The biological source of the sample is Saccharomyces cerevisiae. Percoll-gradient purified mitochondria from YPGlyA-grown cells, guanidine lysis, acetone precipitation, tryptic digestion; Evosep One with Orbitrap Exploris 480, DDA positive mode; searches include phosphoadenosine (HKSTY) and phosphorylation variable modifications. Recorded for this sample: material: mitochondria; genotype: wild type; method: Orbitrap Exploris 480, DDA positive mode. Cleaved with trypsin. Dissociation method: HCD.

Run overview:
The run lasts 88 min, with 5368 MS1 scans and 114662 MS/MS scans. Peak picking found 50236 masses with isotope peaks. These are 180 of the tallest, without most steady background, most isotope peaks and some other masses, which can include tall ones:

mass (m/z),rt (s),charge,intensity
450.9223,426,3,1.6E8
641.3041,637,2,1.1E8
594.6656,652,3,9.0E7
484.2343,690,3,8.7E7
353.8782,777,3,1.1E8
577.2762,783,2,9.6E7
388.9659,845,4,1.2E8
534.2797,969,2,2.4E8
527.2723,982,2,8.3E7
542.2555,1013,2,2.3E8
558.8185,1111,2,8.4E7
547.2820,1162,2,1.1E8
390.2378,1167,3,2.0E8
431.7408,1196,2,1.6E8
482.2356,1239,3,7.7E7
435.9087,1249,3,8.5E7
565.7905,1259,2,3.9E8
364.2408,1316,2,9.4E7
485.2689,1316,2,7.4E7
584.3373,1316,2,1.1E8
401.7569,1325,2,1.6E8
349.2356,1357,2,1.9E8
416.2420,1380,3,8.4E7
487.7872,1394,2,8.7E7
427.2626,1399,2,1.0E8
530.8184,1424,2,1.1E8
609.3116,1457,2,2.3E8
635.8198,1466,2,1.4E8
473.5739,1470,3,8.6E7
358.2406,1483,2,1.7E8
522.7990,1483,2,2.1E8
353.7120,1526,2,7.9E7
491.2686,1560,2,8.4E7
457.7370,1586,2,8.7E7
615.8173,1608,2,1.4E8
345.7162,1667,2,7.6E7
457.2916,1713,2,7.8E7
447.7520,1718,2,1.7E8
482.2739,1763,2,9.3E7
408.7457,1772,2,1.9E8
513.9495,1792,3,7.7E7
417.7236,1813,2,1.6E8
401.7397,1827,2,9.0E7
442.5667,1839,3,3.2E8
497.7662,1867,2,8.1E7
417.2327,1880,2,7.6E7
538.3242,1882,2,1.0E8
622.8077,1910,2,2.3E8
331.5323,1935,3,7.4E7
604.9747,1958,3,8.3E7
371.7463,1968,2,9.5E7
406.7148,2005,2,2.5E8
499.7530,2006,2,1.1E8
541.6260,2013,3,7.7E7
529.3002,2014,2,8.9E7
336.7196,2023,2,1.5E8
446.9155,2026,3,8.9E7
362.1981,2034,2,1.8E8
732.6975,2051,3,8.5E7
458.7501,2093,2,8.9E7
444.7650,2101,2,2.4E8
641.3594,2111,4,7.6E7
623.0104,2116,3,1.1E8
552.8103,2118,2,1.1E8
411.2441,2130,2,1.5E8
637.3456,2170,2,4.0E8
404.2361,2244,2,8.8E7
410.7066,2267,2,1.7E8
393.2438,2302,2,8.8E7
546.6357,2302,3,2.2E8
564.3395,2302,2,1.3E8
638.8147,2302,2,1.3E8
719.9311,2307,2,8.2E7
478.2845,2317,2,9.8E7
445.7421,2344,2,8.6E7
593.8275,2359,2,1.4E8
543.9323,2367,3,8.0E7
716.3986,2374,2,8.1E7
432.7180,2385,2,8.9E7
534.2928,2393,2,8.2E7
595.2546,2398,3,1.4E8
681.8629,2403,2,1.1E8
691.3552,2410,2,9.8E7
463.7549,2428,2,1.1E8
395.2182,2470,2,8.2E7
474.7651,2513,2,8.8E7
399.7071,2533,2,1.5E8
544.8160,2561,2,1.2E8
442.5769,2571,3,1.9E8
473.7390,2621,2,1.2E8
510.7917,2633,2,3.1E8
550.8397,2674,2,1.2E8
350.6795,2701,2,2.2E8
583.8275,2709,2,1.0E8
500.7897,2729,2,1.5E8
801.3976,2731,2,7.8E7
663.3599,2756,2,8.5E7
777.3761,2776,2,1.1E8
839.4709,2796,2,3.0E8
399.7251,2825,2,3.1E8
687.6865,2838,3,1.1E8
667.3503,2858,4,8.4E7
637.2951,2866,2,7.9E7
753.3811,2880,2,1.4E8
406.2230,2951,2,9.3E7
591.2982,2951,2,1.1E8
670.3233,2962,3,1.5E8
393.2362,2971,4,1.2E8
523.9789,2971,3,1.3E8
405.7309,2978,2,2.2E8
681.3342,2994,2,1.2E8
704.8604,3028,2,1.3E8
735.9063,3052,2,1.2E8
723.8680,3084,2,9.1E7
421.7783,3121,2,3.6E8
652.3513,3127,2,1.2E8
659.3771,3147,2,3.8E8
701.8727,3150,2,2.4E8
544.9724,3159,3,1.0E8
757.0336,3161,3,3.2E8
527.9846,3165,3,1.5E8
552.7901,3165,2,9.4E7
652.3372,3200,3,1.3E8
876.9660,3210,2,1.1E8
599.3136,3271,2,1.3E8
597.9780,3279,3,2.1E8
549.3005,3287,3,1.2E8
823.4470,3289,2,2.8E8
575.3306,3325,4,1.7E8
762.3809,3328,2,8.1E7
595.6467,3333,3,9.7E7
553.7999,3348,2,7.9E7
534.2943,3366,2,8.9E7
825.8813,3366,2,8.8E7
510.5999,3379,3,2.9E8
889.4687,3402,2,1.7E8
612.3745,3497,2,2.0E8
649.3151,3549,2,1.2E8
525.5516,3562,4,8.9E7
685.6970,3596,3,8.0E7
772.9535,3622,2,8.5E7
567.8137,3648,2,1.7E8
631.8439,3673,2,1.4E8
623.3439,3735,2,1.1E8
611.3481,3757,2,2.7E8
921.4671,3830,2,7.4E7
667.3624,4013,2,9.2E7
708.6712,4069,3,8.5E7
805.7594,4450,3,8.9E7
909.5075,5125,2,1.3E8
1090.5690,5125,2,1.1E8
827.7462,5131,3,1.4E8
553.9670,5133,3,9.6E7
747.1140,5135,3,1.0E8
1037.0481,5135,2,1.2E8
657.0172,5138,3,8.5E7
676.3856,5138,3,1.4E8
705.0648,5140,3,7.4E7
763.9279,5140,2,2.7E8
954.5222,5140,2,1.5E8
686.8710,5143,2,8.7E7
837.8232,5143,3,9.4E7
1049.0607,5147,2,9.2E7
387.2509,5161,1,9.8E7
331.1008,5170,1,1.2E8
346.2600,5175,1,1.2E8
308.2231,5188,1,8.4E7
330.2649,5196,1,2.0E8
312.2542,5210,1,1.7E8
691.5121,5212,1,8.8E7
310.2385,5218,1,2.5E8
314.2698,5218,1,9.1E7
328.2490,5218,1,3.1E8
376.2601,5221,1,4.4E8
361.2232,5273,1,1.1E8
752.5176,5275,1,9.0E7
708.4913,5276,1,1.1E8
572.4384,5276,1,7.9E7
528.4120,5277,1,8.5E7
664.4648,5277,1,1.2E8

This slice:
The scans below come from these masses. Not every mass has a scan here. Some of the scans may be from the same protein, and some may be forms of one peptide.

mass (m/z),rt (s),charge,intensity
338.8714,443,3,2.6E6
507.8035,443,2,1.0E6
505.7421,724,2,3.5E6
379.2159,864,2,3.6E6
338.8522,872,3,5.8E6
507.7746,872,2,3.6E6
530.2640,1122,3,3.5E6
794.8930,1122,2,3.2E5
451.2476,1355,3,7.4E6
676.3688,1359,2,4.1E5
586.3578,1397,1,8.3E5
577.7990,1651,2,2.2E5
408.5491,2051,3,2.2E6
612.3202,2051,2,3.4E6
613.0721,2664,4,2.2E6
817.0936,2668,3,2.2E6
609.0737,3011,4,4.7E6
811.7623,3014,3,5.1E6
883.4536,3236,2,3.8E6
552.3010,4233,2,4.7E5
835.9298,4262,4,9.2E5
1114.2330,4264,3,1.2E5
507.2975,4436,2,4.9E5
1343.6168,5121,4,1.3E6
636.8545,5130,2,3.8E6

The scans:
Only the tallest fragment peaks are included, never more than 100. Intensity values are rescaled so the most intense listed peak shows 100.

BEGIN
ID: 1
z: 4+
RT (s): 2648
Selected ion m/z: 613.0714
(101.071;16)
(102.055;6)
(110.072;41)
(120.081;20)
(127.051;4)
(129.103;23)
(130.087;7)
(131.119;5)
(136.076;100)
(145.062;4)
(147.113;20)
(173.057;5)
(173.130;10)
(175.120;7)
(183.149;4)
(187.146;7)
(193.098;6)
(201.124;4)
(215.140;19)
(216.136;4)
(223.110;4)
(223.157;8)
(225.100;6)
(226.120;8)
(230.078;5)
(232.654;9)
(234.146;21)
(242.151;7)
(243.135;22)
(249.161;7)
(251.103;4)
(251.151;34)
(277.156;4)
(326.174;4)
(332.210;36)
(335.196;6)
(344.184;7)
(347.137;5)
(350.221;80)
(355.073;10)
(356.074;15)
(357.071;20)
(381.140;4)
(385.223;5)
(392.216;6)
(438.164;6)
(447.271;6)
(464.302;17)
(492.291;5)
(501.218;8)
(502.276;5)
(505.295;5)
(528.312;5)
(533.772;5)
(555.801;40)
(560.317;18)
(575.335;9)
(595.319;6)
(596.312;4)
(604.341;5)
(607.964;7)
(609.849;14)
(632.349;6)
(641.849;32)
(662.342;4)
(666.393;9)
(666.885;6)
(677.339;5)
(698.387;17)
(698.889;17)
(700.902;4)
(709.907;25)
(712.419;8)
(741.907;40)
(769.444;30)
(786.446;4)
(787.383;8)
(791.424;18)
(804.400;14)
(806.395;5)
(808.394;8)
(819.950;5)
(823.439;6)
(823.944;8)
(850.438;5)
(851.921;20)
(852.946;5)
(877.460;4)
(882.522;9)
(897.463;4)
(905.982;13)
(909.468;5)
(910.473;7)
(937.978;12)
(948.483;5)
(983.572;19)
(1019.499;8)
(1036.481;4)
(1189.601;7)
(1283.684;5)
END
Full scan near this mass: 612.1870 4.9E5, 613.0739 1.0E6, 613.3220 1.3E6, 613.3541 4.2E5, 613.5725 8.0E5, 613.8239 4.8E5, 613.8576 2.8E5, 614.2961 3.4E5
ID: HLVPQGN(+0.98)GYSLYIRPTM(+15.99)IGTSK
ID confidence: probable
Fragment annotation:
| m/z | ion |
|---|---|
| 136.08 | Imm-Y |
| 350.22 | b(3) |
| 110.07 | Imm-H |
| 741.91 | y(13)(2+) |
| 332.21 | b(3)-18 |
| 251.15 | b(2) |
| 641.85 | y(11)(2+) |
| 709.91 | y(13)-64(2+) |
| 129.10 | y(1)-18 |
| 234.15 | y(2) |
| 147.11 | y(1) |
| 791.42 | b(14)-18(2+) |
| 560.32 | y(10)(2+) |
| 698.89 | y(12)(2+) 13C |
| 698.39 | y(12)(2+) |
| 101.07 | Imm-Q |
| 609.85 | y(11)-64(2+) |
| 804.40 | b(8) |
| 937.98 | y(17)(2+) |
| 173.13 | internal-SL-28 |
| 666.39 | y(12)-64(2+) |
| 575.34 | b(5) |
| 226.12 | internal-PQ |
| 787.38 | b(8)-17 |
| 223.16 | a(2) |
| 823.94 | y(14)(2+) 13C |
| 249.16 | internal-LY-28 |
| 130.09 | y(1)-17 |
| 447.27 | b(4) |
| 823.44 | y(14)(2+) |
| 392.22 | y(4) |
| 632.35 | b(6) |
| 335.20 | y(3) |
| 505.30 | y(5) |
| 850.44 | y(8) |
| 230.08 | internal-GN(+0.98)G |
| 173.06 | internal-GN(+0.98) |
| 909.47 | y(16)(2+) |
| 223.11 | internal-YS-28 |
| 145.06 | internal-GN(+0.98)-28 |
| 216.14 | y(2)-18 |
| 1036.48 | b(10)-18 |
| 251.10 | internal-YS |
| 877.46 | y(16)-64(2+) |
| 201.12 | internal-SL |
| 277.16 | internal-LY |

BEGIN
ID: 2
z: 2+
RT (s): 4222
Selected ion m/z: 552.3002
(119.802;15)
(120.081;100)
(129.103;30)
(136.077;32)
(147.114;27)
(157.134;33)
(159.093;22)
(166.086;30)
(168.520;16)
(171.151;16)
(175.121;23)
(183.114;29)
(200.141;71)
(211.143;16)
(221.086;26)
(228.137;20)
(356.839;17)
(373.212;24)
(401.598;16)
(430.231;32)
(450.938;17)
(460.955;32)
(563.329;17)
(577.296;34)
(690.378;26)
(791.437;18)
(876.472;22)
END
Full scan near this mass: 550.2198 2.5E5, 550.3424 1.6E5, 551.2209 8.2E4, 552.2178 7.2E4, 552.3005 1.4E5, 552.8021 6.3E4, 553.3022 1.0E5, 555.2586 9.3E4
ID: NLWLFGPEK
ID confidence: confident
Fragment annotation:
| m/z | ion |
|---|---|
| 120.08 | Imm-F |
| 200.14 | a(2) |
| 577.30 | y(5) |
| 430.23 | y(4) |
| 129.10 | y(1)-18 |
| 147.11 | y(1) |
| 690.38 | y(6) |
| 373.21 | y(3) |
| 876.47 | y(7) |
| 159.09 | Imm-W |
| 228.14 | b(2) |

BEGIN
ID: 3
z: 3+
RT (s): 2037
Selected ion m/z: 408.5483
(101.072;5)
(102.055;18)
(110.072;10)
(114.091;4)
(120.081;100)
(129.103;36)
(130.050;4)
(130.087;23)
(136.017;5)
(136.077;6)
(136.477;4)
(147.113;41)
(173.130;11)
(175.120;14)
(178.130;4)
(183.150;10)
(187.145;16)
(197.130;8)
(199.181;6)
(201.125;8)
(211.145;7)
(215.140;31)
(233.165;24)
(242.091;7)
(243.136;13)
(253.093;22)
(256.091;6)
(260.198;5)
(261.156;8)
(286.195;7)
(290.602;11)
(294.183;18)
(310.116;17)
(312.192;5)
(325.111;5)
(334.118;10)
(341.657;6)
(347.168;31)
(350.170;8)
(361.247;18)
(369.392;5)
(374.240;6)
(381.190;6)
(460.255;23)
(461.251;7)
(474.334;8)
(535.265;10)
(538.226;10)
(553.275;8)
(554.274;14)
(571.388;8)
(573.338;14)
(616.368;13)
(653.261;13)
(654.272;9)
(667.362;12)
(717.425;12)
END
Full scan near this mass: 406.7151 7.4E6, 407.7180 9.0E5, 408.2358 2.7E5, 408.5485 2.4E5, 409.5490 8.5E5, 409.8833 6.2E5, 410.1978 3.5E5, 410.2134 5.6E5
ID: DHGVEDPLTLK
ID confidence: confident
Fragment annotation:
| m/z | ion |
|---|---|
| 147.11 | y(1) |
| 129.10 | y(1)-18 |
| 130.09 | y(1)-17 |
| 253.09 | b(2) |
| 294.18 | internal-PLT-18 |
| 102.06 | Imm-E |
| 361.25 | y(3) |
| 310.12 | b(3) |
| 653.26 | b(6) |
| 538.23 | b(5) |
| 110.07 | Imm-H |
| 571.39 | y(5) |
| 474.33 | y(4) |
| 286.20 | y(5)(2+) |
| 260.20 | y(2) |
| 312.19 | internal-PLT |

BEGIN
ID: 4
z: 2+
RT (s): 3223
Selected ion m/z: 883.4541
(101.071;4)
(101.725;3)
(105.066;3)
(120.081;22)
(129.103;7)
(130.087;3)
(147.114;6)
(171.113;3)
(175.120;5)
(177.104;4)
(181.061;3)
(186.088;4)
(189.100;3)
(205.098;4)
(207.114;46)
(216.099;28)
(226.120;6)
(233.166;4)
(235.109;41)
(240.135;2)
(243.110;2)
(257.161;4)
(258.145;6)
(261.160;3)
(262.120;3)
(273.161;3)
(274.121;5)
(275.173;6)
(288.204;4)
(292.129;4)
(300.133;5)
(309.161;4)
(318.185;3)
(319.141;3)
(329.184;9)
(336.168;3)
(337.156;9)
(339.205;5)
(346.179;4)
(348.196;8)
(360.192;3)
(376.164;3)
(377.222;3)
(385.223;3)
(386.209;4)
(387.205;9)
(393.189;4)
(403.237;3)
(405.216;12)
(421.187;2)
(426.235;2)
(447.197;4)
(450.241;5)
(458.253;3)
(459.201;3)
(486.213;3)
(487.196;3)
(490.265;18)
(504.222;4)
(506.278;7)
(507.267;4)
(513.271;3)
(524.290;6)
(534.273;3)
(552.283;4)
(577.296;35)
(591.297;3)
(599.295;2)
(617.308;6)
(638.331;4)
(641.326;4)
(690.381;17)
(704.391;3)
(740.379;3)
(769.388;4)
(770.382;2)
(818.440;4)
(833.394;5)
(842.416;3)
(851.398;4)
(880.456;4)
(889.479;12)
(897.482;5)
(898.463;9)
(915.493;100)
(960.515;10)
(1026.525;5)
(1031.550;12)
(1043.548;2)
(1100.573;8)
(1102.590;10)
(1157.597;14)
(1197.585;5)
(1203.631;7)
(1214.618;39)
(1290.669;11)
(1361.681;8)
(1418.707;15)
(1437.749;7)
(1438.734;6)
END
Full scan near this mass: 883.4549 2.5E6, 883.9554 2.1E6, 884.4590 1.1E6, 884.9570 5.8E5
ID: SFLGFGGGQPQLSSQQK
ID confidence: confident
Fragment annotation:
| m/z | ion |
|---|---|
| 915.49 | y(8) |
| 207.11 | a(2) |
| 235.11 | b(2) |
| 1214.62 | y(12) |
| 577.30 | y(5) |
| 216.10 | internal-SQ |
| 120.08 | Imm-F |
| 490.27 | y(4) |
| 690.38 | y(6) |
| 1418.71 | y(14) |
| 1157.60 | y(11) |
| 405.22 | b(4) |
| 329.18 | internal-QLS |
| 898.46 | y(8)-17 |
| 387.21 | b(4)-18 |
| 1100.57 | y(10) |
| 348.20 | b(3) |
| 1361.68 | y(13) |
| 129.10 | y(1)-18 |
| 524.29 | a(5) |
| 258.15 | y(2)-17 |
| 275.17 | y(2) |
| 147.11 | y(1) |
| 226.12 | internal-QP |
| 300.13 | internal-GGGQ |
| 1197.59 | y(12)-17 |
| 1026.53 | y(9)-17 |
| 833.39 | b(9)-18 |
| 339.21 | internal-PQL |
| 897.48 | y(8)-18 |
| 186.09 | internal-GQ |
| 101.07 | Imm-Q |
| 177.10 | internal-GF-28 |
| 641.33 | internal-PQLSSQ |
| 818.44 | y(7) |
| 552.28 | b(5) |
| 233.17 | internal-FL-28 |
| 205.10 | internal-GF |
| 386.21 | y(3)-17 |
| 257.16 | y(2)-18 |
| 385.22 | y(3)-18 |
| 458.25 | y(8)(2+) |
| 591.30 | b(6)-18 |
| 130.09 | y(1)-17 |
| 261.16 | internal-FL |
| 377.22 | a(4) |
| 319.14 | internal-GFGG |
| 534.27 | b(5)-18 |
| 318.19 | internal-FLG |
| 262.12 | internal-GFG |
| 171.11 | internal-LG |
| 513.27 | y(9)-18(2+) |
| 426.24 | internal-PQLS |
| 599.30 | y(12)-17(2+) |
| 1043.55 | y(9) |
| 243.11 | internal-GGQ |

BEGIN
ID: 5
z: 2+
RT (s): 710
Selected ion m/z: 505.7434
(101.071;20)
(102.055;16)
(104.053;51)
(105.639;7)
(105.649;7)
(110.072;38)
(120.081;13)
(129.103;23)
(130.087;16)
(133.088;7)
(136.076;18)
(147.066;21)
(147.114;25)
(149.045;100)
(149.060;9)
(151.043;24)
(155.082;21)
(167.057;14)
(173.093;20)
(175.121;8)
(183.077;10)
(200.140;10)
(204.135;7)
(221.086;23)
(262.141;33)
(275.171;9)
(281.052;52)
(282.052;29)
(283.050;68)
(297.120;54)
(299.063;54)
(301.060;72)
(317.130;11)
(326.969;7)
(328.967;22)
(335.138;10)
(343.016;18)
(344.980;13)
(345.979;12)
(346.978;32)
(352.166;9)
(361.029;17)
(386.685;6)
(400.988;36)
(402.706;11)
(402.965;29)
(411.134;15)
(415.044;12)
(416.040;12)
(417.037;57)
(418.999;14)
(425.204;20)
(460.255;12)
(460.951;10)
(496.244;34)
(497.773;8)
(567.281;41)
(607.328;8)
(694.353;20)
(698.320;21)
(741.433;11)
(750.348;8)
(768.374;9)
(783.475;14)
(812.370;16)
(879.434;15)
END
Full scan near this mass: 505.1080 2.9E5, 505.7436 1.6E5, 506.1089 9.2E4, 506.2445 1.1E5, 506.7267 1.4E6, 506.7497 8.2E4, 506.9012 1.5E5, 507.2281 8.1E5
ID: MGQSFNAAGK
ID confidence: probable
Fragment annotation:
| m/z | ion |
|---|---|
| 104.05 | Imm-M |
| 147.11 | y(1) |
| 129.10 | y(1)-18 |
| 694.35 | y(7) |
| 101.07 | Imm-Q |
| 130.09 | y(1)-17 |
| 879.43 | y(9) |
| 120.08 | Imm-F |
| 460.26 | y(5) |
| 402.71 | y(8)-18(2+) |
| 317.13 | b(3) |
| 275.17 | y(3) |
| 607.33 | y(6) |
| 204.14 | y(2) |
Looks chimeric with: EANMAAYDK/2 at m/z 506.72, with y(2) 262.14, y(3) 425.20, y(4) 496.24, y(5) 567.28, y(6) 698.32, y(7) 812.37

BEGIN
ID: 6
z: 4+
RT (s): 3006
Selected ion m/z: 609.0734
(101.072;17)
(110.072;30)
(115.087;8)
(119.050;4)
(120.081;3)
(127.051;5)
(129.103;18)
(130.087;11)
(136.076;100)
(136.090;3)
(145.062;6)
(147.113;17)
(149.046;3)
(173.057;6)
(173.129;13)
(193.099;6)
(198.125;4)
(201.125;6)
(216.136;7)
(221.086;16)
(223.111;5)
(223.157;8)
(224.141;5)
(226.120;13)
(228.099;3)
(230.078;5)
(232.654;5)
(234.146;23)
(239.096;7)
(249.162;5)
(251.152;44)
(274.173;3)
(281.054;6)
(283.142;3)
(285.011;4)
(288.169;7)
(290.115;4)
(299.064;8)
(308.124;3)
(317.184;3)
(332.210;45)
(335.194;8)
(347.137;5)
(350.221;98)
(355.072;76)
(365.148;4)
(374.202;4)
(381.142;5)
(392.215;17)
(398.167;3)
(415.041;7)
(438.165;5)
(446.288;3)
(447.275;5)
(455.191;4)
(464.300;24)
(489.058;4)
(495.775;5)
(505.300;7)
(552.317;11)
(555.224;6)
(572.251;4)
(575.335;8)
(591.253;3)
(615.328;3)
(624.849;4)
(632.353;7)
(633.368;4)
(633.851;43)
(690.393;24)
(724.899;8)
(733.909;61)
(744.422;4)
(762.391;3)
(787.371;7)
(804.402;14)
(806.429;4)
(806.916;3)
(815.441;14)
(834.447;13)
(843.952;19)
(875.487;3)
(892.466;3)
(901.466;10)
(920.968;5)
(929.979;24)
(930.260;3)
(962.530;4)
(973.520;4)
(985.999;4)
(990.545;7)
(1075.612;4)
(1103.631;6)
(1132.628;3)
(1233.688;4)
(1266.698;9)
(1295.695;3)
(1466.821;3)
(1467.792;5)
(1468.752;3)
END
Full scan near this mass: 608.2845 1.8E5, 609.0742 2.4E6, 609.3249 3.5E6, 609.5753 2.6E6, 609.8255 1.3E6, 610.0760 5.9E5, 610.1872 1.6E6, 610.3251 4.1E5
Against scan 1, the neutral mass is about 15.99 Da lighter. Recurring here: that scan's b(5), b(6), b(8), y(1), y(2), y(3), y(4) and y(5). Shifted by that mass, divided by the ion's charge: scan 1's y(8) to 834.45, y(10)(2+) to 552.32, y(11)(2+) to 633.85, y(12)(2+) to 690.39, y(13)(2+) to 733.91.
ID: HLVPQGN(+0.98)GYSLYIRPTMIGTSK
ID confidence: confident
Fragment annotation:
| m/z | ion |
|---|---|
| 136.08 | Imm-Y |
| 350.22 | b(3) |
| 733.91 | y(13)(2+) |
| 332.21 | b(3)-18 |
| 251.15 | b(2) |
| 633.85 | y(11)(2+) |
| 110.07 | Imm-H |
| 929.98 | y(17)(2+) |
| 690.39 | y(12)(2+) |
| 234.15 | y(2) |
| 843.95 | y(15)(2+) |
| 129.10 | y(1)-18 |
| 392.22 | y(4) |
| 147.11 | y(1) |
| 101.07 | Imm-Q |
| 804.40 | b(8) |
| 815.44 | y(14)(2+) |
| 173.13 | internal-SL-28 |
| 834.45 | y(8) |
| 226.12 | internal-PQ |
| 552.32 | y(10)(2+) |
| 130.09 | y(1)-17 |
| 901.47 | y(16)(2+) |
| 1266.70 | y(11) |
| 724.90 | y(13)-18(2+) |
| 575.34 | b(5) |
| 335.19 | y(3) |
| 223.16 | a(2) |
| 632.35 | b(6) |
| 990.55 | y(9) |
| 216.14 | y(2)-18 |
| 787.37 | b(8)-17 |
| 505.30 | y(5) |
| 288.17 | b(5)(2+) |
| 1103.63 | y(10) |
| 201.13 | internal-SL |
| 173.06 | internal-GN(+0.98) |
| 145.06 | internal-GN(+0.98)-28 |
| 447.28 | b(4) |
| 495.78 | y(9)(2+) |
| 920.97 | y(17)-18(2+) |
| 224.14 | b(4)(2+) |
| 230.08 | internal-GN(+0.98)G |
| 374.20 | y(4)-18 |
| 624.85 | y(11)-18(2+) |
| 806.43 | y(14)-18(2+) |
| 455.19 | internal-PQGN(+0.98)G |
| 973.52 | y(9)-17 |
| 290.12 | internal-GYS-18 |
| 198.13 | internal-PQ-28 |
| 1466.82 | y(13) |
| 398.17 | internal-PQGN(+0.98) |
| 308.12 | internal-GYS |
| 615.33 | b(6)-17 |
| 317.18 | y(3)-18 |
| 283.14 | internal-PQG |
| 892.47 | y(16)-18(2+) |

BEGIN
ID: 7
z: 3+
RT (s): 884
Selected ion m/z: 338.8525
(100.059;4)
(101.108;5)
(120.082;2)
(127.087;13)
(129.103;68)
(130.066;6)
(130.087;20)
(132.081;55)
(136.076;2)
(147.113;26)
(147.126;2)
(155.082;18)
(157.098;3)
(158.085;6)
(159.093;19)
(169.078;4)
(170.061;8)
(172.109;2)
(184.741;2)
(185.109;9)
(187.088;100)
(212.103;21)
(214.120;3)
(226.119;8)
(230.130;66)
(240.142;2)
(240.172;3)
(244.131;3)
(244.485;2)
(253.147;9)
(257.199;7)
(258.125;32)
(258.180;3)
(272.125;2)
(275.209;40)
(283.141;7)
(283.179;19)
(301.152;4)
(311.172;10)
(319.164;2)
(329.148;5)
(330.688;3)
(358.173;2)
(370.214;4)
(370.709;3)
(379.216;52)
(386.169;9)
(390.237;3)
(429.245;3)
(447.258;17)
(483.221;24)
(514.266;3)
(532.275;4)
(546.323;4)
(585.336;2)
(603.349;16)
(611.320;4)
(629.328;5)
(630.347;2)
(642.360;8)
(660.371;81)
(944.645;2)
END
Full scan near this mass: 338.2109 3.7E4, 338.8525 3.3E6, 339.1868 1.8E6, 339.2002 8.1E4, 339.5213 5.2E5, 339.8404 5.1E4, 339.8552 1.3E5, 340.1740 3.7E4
ID: AWPGGVGDKK
ID confidence: confident
Fragment annotation:
| m/z | ion |
|---|---|
| 660.37 | y(7) |
| 129.10 | y(1)-18 |
| 230.13 | a(2) |
| 379.22 | y(8)(2+) |
| 275.21 | y(2) |
| 258.13 | b(2) |
| 147.11 | y(1) |
| 483.22 | internal-PGGVGD |
| 212.10 | internal-PGG |
| 130.09 | y(1)-17 |
| 159.09 | Imm-W |
| 155.08 | internal-PG |
| 447.26 | y(4) |
| 603.35 | y(6) |
| 127.09 | internal-PG-28 |
| 311.17 | internal-PGGV |
| 253.15 | y(8)(3+) |
| 642.36 | y(7)-18 |
| 257.20 | y(2)-18 |
| 101.11 | Imm-K |
| 329.15 | internal-GVGD |
| 546.32 | y(5) |
| 370.21 | y(8)-18(2+) |
| 301.15 | internal-GDK |
| 429.25 | y(4)-18 |
| 244.13 | internal-DK |
| 214.12 | internal-GGV |
| 157.10 | internal-GV |
| 330.69 | y(7)(2+) |
| 258.18 | y(2)-17 |
| 390.24 | y(3) |
| 585.34 | y(6)-18 |
| 272.13 | internal-VGD |

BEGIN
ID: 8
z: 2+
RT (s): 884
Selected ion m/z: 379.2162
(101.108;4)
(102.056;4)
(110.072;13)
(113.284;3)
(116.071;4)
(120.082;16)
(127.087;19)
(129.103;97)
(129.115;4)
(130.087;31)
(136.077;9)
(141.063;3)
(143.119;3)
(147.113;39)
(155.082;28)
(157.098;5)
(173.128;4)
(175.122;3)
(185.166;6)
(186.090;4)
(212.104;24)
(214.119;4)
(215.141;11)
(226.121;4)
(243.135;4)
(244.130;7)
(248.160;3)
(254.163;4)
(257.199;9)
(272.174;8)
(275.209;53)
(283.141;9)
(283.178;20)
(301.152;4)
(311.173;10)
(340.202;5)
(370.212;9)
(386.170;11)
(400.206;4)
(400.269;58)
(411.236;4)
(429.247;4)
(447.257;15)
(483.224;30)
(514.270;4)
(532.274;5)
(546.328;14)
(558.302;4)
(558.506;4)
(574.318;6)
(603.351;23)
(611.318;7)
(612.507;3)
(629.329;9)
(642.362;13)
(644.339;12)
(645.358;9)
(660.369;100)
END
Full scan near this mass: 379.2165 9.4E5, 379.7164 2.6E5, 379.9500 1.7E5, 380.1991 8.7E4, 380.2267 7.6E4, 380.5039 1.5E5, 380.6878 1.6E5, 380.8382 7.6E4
Against scan 7, the neutral mass is about 257.12 Da lighter. Recurring here: that scan's y(1), y(2), y(4), y(5), y(6) and y(7).
ID: PGGVGDKK
ID confidence: confident
Fragment annotation:
| m/z | ion |
|---|---|
| 660.37 | y(7) |
| 129.10 | y(1)-18 |
| 275.21 | y(2) |
| 147.11 | y(1) |
| 130.09 | y(1)-17 |
| 483.22 | b(6) |
| 155.08 | b(2) |
| 212.10 | b(3) |
| 603.35 | y(6) |
| 283.18 | a(4) |
| 127.09 | a(2) |
| 447.26 | y(4) |
| 546.33 | y(5) |
| 642.36 | y(7)-18 |
| 311.17 | b(4) |
| 257.20 | y(2)-18 |
| 370.21 | prec-18(2+) |
| 244.13 | internal-DK |
| 611.32 | b(7) |
| 157.10 | internal-GV |
| 301.15 | internal-GDK |
| 429.25 | y(4)-18 |
| 101.11 | Imm-K |
| 214.12 | internal-GGV |

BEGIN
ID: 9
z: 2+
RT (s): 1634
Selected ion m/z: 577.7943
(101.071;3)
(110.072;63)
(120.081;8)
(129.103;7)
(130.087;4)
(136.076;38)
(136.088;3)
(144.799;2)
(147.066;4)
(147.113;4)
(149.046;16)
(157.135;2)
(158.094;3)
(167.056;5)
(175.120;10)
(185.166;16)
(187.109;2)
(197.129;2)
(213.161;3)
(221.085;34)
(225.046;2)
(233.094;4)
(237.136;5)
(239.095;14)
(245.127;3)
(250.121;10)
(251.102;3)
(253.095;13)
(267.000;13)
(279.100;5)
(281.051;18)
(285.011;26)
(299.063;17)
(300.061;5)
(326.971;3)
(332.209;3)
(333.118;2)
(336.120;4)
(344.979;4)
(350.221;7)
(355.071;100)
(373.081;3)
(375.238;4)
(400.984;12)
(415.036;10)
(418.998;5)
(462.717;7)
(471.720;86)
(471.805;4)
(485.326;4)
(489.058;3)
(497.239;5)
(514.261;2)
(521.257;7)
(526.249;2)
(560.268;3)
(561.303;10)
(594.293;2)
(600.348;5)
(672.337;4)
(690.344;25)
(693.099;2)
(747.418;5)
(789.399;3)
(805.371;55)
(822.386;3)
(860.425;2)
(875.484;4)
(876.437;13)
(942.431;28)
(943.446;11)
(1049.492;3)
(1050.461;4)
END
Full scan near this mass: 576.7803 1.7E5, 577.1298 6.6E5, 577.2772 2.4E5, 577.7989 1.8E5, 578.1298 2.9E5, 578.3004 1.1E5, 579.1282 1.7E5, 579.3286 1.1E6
ID: LVHDEGEISR
ID confidence: confident
Fragment annotation:
| m/z | ion |
|---|---|
| 471.72 | y(8)(2+) |
| 110.07 | Imm-H |
| 805.37 | y(7) |
| 942.43 | y(8) |
| 690.34 | y(6) |
| 185.17 | a(2) |
| 253.10 | internal-HD |
| 561.30 | y(5) |
| 175.12 | y(1) |
| 521.26 | y(9)(2+) |
| 462.72 | y(8)-18(2+) |
| 350.22 | b(3) |
| 237.14 | internal-VH |
| 375.24 | y(3) |
| 672.34 | y(6)-18 |
| 245.13 | y(2)-17 |
| 158.09 | y(1)-17 |
| 332.21 | b(3)-18 |
| 213.16 | b(2) |
| 594.29 | b(5) |

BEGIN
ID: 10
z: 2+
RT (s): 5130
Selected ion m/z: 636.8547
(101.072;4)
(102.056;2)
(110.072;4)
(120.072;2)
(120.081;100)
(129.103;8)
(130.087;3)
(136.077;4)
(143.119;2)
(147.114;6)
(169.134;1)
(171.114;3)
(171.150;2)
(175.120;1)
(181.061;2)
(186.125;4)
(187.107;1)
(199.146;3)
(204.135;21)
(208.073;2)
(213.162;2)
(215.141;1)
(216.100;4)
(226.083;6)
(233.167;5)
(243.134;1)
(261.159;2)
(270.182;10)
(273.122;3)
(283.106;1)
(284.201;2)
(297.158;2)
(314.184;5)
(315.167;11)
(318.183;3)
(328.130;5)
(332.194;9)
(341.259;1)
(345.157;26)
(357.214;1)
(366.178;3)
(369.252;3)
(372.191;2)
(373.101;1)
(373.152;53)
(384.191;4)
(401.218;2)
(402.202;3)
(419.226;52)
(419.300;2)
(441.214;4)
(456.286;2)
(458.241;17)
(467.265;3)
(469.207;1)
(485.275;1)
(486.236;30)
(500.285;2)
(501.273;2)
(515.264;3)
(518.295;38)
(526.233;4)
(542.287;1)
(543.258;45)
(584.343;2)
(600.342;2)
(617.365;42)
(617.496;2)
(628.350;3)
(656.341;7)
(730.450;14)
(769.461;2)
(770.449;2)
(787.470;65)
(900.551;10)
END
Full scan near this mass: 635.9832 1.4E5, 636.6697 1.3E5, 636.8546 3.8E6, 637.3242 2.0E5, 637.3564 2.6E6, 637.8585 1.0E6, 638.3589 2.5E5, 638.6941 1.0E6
ID: (-17.03)-QNFLGLVVSQGK
ID confidence: confident
Fragment annotation:
| m/z | ion |
|---|---|
| 120.08 | Imm-F |
| 787.47 | y(8) |
| 373.15 | b(3) |
| 419.23 | y(4) |
| 543.26 | b(5) |
| 617.37 | y(6) |
| 518.30 | y(5) |
| 486.24 | b(4) |
| 345.16 | a(3) |
| 204.14 | y(2) |
| 458.24 | a(4) |
| 730.45 | y(7) |
| 315.17 | y(3)-17 |
| 270.18 | internal-GLV |
| 900.55 | y(9) |
| 332.19 | y(3) |
| 129.10 | y(1)-18 |
| 656.34 | b(6) |
| 226.08 | b(2) |
| 147.11 | y(1) |
| 314.18 | y(3)-18 |
| 233.17 | internal-FL-28 |
| 216.10 | internal-SQ |
| 101.07 | Imm-Q |
| 526.23 | b(5)-17 |
| 186.13 | y(2)-18 |
| 402.20 | y(4)-17 |
| 369.25 | internal-GLVV |
| 171.11 | internal-LG |
| 515.26 | a(5) |
| 273.12 | internal-SQG |
| 628.35 | a(6) |
| 130.09 | y(1)-17 |
| 318.18 | internal-FLG |
| 199.15 | internal-VV |
| 213.16 | internal-LV |
| 401.22 | y(4)-18 |
| 600.34 | y(6)-17 |
| 770.45 | y(8)-17 |
| 143.12 | internal-LG-28 |
| 501.27 | y(5)-17 |
| 500.29 | y(5)-18 |
| 769.46 | y(8)-18 |
| 171.15 | internal-VV-28 |
| 372.19 | internal-VSQG |
| 208.07 | b(2)-18 |
| 261.16 | internal-FL |
| 469.21 | b(4)-17 |
| 187.11 | y(2)-17 |
| 357.21 | y(7)-17(2+) |

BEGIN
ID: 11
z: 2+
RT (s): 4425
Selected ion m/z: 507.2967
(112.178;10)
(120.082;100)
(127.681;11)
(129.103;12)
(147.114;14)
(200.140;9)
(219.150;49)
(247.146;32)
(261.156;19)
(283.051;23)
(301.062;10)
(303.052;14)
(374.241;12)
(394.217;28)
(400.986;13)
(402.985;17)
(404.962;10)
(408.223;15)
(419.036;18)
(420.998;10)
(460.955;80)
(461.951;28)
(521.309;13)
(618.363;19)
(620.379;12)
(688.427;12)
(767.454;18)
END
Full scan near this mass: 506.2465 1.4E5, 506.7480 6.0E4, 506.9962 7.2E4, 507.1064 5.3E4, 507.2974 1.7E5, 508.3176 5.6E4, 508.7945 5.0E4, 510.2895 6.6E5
ID: VFFVFLNK
ID confidence: confident
Fragment annotation:
| m/z | ion |
|---|---|
| 120.08 | Imm-F |
| 219.15 | a(2) |
| 247.15 | b(2) |
| 394.22 | b(3) |
| 261.16 | y(2) |
| 767.45 | y(6) |
| 147.11 | y(1) |
| 521.31 | y(4) |
| 374.24 | y(3) |
| 620.38 | y(5) |
| 129.10 | y(1)-18 |

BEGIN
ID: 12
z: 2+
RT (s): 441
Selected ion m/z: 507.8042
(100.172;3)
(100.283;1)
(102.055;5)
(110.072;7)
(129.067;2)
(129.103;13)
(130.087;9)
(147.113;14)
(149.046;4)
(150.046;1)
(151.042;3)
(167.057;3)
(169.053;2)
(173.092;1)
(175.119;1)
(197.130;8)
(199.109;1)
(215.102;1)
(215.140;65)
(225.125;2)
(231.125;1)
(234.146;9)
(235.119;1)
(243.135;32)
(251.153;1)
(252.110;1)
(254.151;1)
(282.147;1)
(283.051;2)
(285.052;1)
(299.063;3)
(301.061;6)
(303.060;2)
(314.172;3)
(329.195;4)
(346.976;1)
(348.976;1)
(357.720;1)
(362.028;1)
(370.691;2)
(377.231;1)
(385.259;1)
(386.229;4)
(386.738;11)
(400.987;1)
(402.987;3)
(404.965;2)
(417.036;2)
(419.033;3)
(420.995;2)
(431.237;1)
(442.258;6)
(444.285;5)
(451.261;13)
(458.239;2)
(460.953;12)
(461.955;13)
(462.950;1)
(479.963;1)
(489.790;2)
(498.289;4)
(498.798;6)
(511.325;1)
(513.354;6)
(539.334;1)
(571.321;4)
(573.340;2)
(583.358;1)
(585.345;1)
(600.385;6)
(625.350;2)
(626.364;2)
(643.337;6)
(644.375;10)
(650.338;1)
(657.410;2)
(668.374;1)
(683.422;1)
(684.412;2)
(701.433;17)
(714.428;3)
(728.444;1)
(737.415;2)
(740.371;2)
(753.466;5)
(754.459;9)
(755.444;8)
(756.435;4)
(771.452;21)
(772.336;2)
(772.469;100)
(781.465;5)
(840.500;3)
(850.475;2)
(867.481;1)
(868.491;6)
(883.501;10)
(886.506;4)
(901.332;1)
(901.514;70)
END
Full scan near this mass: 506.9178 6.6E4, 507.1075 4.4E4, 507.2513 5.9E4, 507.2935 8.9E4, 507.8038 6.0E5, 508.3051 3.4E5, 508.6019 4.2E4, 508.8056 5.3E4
ID: IEATRPLSK
ID confidence: confident
Fragment annotation:
| m/z | ion |
|---|---|
| 772.47 | y(7) |
| 901.51 | y(8) |
| 215.14 | a(2) |
| 243.14 | b(2) |
| 701.43 | y(6) |
| 147.11 | y(1) |
| 451.26 | y(8)(2+) |
| 129.10 | y(1)-18 |
| 386.74 | y(7)(2+) |
| 883.50 | y(8)-18 |
| 234.15 | y(2) |
| 130.09 | y(1)-17 |
| 754.46 | y(7)-18 |
| 755.44 | y(7)-17 |
| 868.49 | b(8) |
| 600.39 | y(5) |
| 498.80 | prec-18(2+) |
| 442.26 | y(8)-18(2+) |
| 781.47 | b(7) |
| 753.47 | a(7) |
| 444.29 | y(4) |
| 102.06 | Imm-E |
| 571.32 | b(5) |
| 329.20 | internal-ATR |
| 840.50 | a(8) |
| 314.17 | b(3) |
| 225.13 | b(2)-18 |
| 458.24 | internal-EATR |
| 684.41 | y(6)-17 |
| 850.48 | b(8)-18 |
| 668.37 | b(6) |
| 173.09 | internal-AT |
| 683.42 | y(6)-18 |
| 583.36 | y(5)-17 |

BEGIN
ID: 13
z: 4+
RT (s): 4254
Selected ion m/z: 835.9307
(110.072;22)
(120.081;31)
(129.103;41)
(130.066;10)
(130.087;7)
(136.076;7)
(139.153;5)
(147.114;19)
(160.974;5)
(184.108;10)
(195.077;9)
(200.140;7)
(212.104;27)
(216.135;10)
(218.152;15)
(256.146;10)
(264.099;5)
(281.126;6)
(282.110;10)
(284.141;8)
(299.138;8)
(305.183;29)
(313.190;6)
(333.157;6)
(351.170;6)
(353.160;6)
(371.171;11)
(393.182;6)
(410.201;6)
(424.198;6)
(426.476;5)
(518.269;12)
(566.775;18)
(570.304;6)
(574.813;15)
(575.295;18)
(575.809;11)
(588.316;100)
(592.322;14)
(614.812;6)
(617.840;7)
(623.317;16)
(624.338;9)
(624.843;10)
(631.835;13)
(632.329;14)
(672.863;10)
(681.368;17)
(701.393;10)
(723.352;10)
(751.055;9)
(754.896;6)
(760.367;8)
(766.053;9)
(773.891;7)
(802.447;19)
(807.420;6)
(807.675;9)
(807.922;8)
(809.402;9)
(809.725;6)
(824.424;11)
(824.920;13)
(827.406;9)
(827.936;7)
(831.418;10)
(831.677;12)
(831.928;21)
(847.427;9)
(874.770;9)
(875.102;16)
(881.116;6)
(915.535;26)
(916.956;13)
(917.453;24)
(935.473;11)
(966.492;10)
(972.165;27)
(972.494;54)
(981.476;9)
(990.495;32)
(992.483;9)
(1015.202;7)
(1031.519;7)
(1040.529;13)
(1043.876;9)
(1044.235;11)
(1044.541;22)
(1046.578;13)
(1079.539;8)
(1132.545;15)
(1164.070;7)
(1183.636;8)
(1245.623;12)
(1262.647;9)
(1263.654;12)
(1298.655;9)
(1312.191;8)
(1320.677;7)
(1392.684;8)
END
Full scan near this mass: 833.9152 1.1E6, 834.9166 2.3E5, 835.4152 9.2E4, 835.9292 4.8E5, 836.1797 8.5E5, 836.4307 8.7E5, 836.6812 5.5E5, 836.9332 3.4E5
ID: NPSKPRPNEELVFGQTFTDHMLTIPWSAK
ID confidence: confident
Fragment annotation:
| m/z | ion |
|---|---|
| 588.32 | y(5) |
| 972.49 | y(25)(3+) 13C |
| 129.10 | y(1)-18 |
| 990.50 | y(17)(2+) |
| 120.08 | Imm-F |
| 305.18 | y(3) |
| 212.10 | b(2) |
| 972.17 | y(25)(3+) |
| 915.54 | y(8) |
| 917.45 | y(16)(2+) 13C |
| 110.07 | Imm-H |
| 831.93 | prec-17(4+) 13C |
| 147.11 | y(1) |
| 802.45 | y(7) |
| 566.78 | b(10)-17(2+) |
| 575.30 | b(10)(2+) |
| 681.37 | b(12)(2+) |
| 623.32 | b(11)-17(2+) |
| 218.15 | y(2) |
| 1132.55 | b(10)-17 |
| 592.32 | y(10)(2+) |
| 631.84 | b(11)(2+) |
| 824.92 | y(14)(2+) 13C |
| 1046.58 | y(9) |
| 916.96 | y(16)(2+) |
| 1245.62 | b(11)-17 |
| 831.68 | prec-17(4+) |
| 1263.65 | b(11) 13C |
| 824.42 | y(14)(2+) |
| 371.17 | internal-PWS |
| 282.11 | b(3)-17 |
| 256.15 | internal-PW-28 |
| 723.35 | internal-PRPNEE |
| 184.11 | a(2) |
| 831.42 | prec-18(4+) |
| 672.86 | b(12)-17(2+) |
| 701.39 | y(6) |
| 216.14 | internal-SK |
| 807.68 | y(28)(4+) 13C |
| 1043.88 | y(27)(3+) |
| 1262.65 | b(11) |
| 195.08 | b(2)-17 |
| 981.48 | y(17)-18(2+) |
| 809.40 | b(21)(3+) |
| 847.43 | b(15)(2+) |
| 1298.66 | y(11) |
| 1079.54 | b(19)(2+) |
| 299.14 | b(3) |
| 1183.64 | y(10) |
| 807.92 | y(28)(4+) 13C2 |
| 284.14 | internal-PW |
| 130.09 | y(1)-17 |
| 773.89 | y(13)(2+) |
| 200.14 | y(2)-18 |
| 1320.68 | b(23)(2+) |
| 1031.52 | y(18)-17(2+) |
| 313.19 | internal-PSK |
| 807.42 | y(28)(4+) |
| 570.30 | y(5)-18 |
| 754.90 | b(13)(2+) |
| 281.13 | b(3)-18 |
| 333.16 | internal-FGQ |
| 410.20 | b(4)-17 |

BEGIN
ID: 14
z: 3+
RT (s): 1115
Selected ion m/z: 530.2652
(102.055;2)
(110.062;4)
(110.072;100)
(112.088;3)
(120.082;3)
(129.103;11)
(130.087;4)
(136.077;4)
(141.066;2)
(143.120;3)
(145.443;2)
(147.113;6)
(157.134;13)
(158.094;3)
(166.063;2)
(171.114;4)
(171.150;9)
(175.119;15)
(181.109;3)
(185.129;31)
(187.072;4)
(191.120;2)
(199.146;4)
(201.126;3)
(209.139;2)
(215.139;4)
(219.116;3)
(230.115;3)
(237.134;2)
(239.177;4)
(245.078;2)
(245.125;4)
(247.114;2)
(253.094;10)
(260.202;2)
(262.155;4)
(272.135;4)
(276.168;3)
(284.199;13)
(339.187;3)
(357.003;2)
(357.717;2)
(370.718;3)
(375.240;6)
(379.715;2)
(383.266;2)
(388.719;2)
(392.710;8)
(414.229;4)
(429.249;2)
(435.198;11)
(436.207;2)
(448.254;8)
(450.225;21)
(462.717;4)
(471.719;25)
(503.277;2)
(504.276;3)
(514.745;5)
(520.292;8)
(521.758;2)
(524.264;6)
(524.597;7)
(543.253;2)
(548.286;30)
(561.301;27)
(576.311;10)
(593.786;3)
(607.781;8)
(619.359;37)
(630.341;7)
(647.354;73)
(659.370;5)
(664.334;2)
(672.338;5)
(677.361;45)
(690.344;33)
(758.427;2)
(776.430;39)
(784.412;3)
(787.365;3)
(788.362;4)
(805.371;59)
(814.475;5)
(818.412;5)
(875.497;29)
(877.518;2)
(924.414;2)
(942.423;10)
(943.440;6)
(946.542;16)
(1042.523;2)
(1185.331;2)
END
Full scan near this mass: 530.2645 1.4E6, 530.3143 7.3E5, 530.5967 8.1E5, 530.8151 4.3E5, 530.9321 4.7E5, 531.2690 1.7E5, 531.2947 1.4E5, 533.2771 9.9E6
Against scan 9, this peptide measures about 434.20 Da heavier. Shared peaks include scan 9's y(1), y(3), y(5), y(6), y(7), y(8) and y(8)(2+). Shifted by that mass: that scan's b(2) to 647.35 (b(5) here), b(3) to 784.41 (b(6) here).
ID: RDYLVHDEGEISR
ID confidence: confident
Fragment annotation:
| m/z | ion |
|---|---|
| 110.07 | Imm-H |
| 647.35 | b(5) |
| 805.37 | y(7) |
| 619.36 | a(5) |
| 690.34 | y(6) |
| 548.29 | b(4) |
| 561.30 | y(5) |
| 471.72 | y(8)(2+) |
| 450.23 | b(7)(2+) |
| 175.12 | y(1) |
| 435.20 | b(3) |
| 253.09 | internal-HD |
| 942.42 | y(8) |
| 392.71 | b(6)(2+) |
| 520.29 | a(4) |
| 607.78 | b(10)(2+) |
| 524.60 | prec-17(3+) |
| 375.24 | y(3) |
| 524.26 | prec-18(3+) |
| 672.34 | y(6)-18 |
| 514.75 | b(8)(2+) |
| 462.72 | y(8)-18(2+) |
| 187.07 | internal-EG |
| 136.08 | Imm-Y |
| 245.13 | y(2)-17 |
| 272.14 | b(2) |
| 262.16 | y(2) |
| 112.09 | Imm-R-17 |
| 504.28 | y(4) |
| 158.09 | y(1)-17 |
| 787.37 | y(7)-18 |
| 201.13 | internal-IS |
| 784.41 | b(6) |
| 924.41 | y(8)-18 |
| 245.08 | internal-DE |
| 209.14 | internal-VH-28 |
| 543.25 | b(9)(2+) |
| 237.13 | internal-VH |
| 102.06 | Imm-E |
Looks chimeric with: IAVVTQATTR/2 at m/z 530.31, with b(2) 185.13, y(2) 276.17, b(3) 284.20, b(4) 383.27, y(4) 448.25, y(5) 576.31, y(6) 677.36, y(7) 776.43, y(8) 875.50

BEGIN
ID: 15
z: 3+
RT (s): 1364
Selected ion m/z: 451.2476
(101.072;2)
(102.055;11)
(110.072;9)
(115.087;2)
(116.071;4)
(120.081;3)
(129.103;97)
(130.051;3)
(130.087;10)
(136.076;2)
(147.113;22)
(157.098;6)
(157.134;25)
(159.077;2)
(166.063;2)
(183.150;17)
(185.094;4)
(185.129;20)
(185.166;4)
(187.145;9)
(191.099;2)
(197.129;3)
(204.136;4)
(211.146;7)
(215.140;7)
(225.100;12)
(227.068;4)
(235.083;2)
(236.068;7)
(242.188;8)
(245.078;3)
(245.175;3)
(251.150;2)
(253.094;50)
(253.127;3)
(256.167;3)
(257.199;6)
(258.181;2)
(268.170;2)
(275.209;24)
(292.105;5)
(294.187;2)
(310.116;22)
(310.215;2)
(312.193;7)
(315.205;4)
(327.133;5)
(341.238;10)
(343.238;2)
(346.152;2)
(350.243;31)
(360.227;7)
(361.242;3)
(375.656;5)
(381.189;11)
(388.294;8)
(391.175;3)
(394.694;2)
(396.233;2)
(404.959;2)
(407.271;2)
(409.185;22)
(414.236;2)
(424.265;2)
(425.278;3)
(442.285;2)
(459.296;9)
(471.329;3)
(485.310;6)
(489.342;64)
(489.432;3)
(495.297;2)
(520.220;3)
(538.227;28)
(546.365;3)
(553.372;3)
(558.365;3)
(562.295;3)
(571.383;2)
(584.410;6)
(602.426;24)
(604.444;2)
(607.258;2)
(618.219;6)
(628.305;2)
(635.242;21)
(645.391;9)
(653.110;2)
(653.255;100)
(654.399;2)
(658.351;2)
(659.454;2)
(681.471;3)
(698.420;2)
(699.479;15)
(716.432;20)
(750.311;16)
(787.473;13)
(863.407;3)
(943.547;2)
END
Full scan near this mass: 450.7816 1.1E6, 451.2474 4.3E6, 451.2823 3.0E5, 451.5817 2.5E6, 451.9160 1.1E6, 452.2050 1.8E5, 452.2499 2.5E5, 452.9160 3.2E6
Against scan 3, the neutral mass is about 128.10 Da heavier. Recurring here: that scan's b(2), b(3), b(5), b(6) and y(1). Moved by the same mass, divided by the ion's charge: scan 3's y(2) to 388.29 (y(3) here), y(3) to 489.34 (y(4) here), y(4) to 602.43 (y(5) here), y(5) to 699.48 (y(6) here), y(5)(2+) to 350.24 (y(6)(2+) here).
ID: DHGVEDPLTLKK
ID confidence: confident
Fragment annotation:
| m/z | ion |
|---|---|
| 653.26 | b(6) |
| 129.10 | y(1)-18 |
| 489.34 | y(4) |
| 253.09 | b(2) |
| 350.24 | y(6)(2+) |
| 538.23 | b(5) |
| 275.21 | y(2) |
| 602.43 | y(5) |
| 147.11 | y(1) |
| 409.19 | b(4) |
| 310.12 | b(3) |
| 635.24 | b(6)-18 |
| 183.15 | internal-PL-28 |
| 750.31 | b(7) |
| 699.48 | y(6) |
| 225.10 | a(2) |
| 381.19 | a(4) |
| 102.06 | Imm-E |
| 130.09 | y(1)-17 |
| 341.24 | y(6)-18(2+) |
| 110.07 | Imm-H |
| 187.15 | internal-LT-28 |
| 388.29 | y(3) |
| 242.19 | internal-LK |
| 312.19 | internal-PLT |
| 211.15 | internal-PL |
| 215.14 | internal-LT |
| 257.20 | y(2)-18 |
| 584.41 | y(5)-18 |
| 157.10 | internal-GV |
| 327.13 | b(6)(2+) |
| 292.11 | b(3)-18 |
| 375.66 | b(7)(2+) |
| 227.07 | internal-ED-18 |
| 553.37 | internal-PLTLK |
| 471.33 | y(4)-18 |
| 391.18 | b(4)-18 |
| 245.08 | internal-ED |
| 425.28 | internal-PLTL |
| 197.13 | internal-LT-18 |
| 520.22 | b(5)-18 |
| 245.18 | y(4)(2+) |
| 681.47 | y(6)-18 |
| 235.08 | b(2)-18 |
| 943.55 | y(8) |
| 258.18 | y(2)-17 |

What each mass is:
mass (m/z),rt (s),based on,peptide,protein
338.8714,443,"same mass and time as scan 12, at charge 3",IEATRPLSK,MRPS17
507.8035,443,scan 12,IEATRPLSK,MRPS17
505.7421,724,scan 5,MGQSFNAAGK,TIM10
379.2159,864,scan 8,PGGVGDKK,BAT1
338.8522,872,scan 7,AWPGGVGDKK,BAT1
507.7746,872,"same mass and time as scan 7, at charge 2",AWPGGVGDKK,BAT1
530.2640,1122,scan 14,RDYLVHDEGEISR,MRPS17
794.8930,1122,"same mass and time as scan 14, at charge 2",RDYLVHDEGEISR,MRPS17
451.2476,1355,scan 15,DHGVEDPLTLKK,MRPS17
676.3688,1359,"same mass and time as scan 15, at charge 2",DHGVEDPLTLKK,MRPS17
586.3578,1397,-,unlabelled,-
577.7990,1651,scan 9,LVHDEGEISR,MRPS17
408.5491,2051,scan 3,DHGVEDPLTLK,MRPS17
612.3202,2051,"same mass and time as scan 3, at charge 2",DHGVEDPLTLK,MRPS17
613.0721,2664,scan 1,HLVPQGN(+0.98)GYSLYIRPTM(+15.99)IGTSK,BAT1
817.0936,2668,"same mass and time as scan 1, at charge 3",HLVPQGN(+0.98)GYSLYIRPTM(+15.99)IGTSK,BAT1
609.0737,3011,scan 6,HLVPQGN(+0.98)GYSLYIRPTMIGTSK,BAT1
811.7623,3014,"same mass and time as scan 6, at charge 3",HLVPQGN(+0.98)GYSLYIRPTMIGTSK,BAT1
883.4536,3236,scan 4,SFLGFGGGQPQLSSQQK,TIM10
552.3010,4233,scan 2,NLWLFGPEK,BAT1
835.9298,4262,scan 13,NPSKPRPNEELVFGQTFTDHMLTIPWSAK,BAT1
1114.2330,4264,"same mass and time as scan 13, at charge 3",NPSKPRPNEELVFGQTFTDHMLTIPWSAK,BAT1
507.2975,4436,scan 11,VFFVFLNK,BAT1
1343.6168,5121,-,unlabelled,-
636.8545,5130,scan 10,(-17.03)-QNFLGLVVSQGK,MRPS17

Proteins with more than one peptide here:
- Scans 1, 2, 6, 7, 8, 11 and 13: 6 peptides of Branched-chain-amino-acid aminotransferase, mitochondrial (BAT1, P38891). These scans cover residues 35-63, 148-169, 210-219, 242-250 and 260-267 of its 393 residues.
- Scans 3, 9, 10, 12, 14 and 15: 6 peptides of Small ribosomal subunit protein uS17m (MRPS17, Q03246). These scans cover residues 4-15, 41-53, 60-68 and 206-217 of its 237 residues.
- Scans 4 and 5: 2 peptides of Mitochondrial import inner membrane translocase subunit TIM10 (TIM10, P87108). These scans cover residues 2-18 and 83-92 of its 93 residues.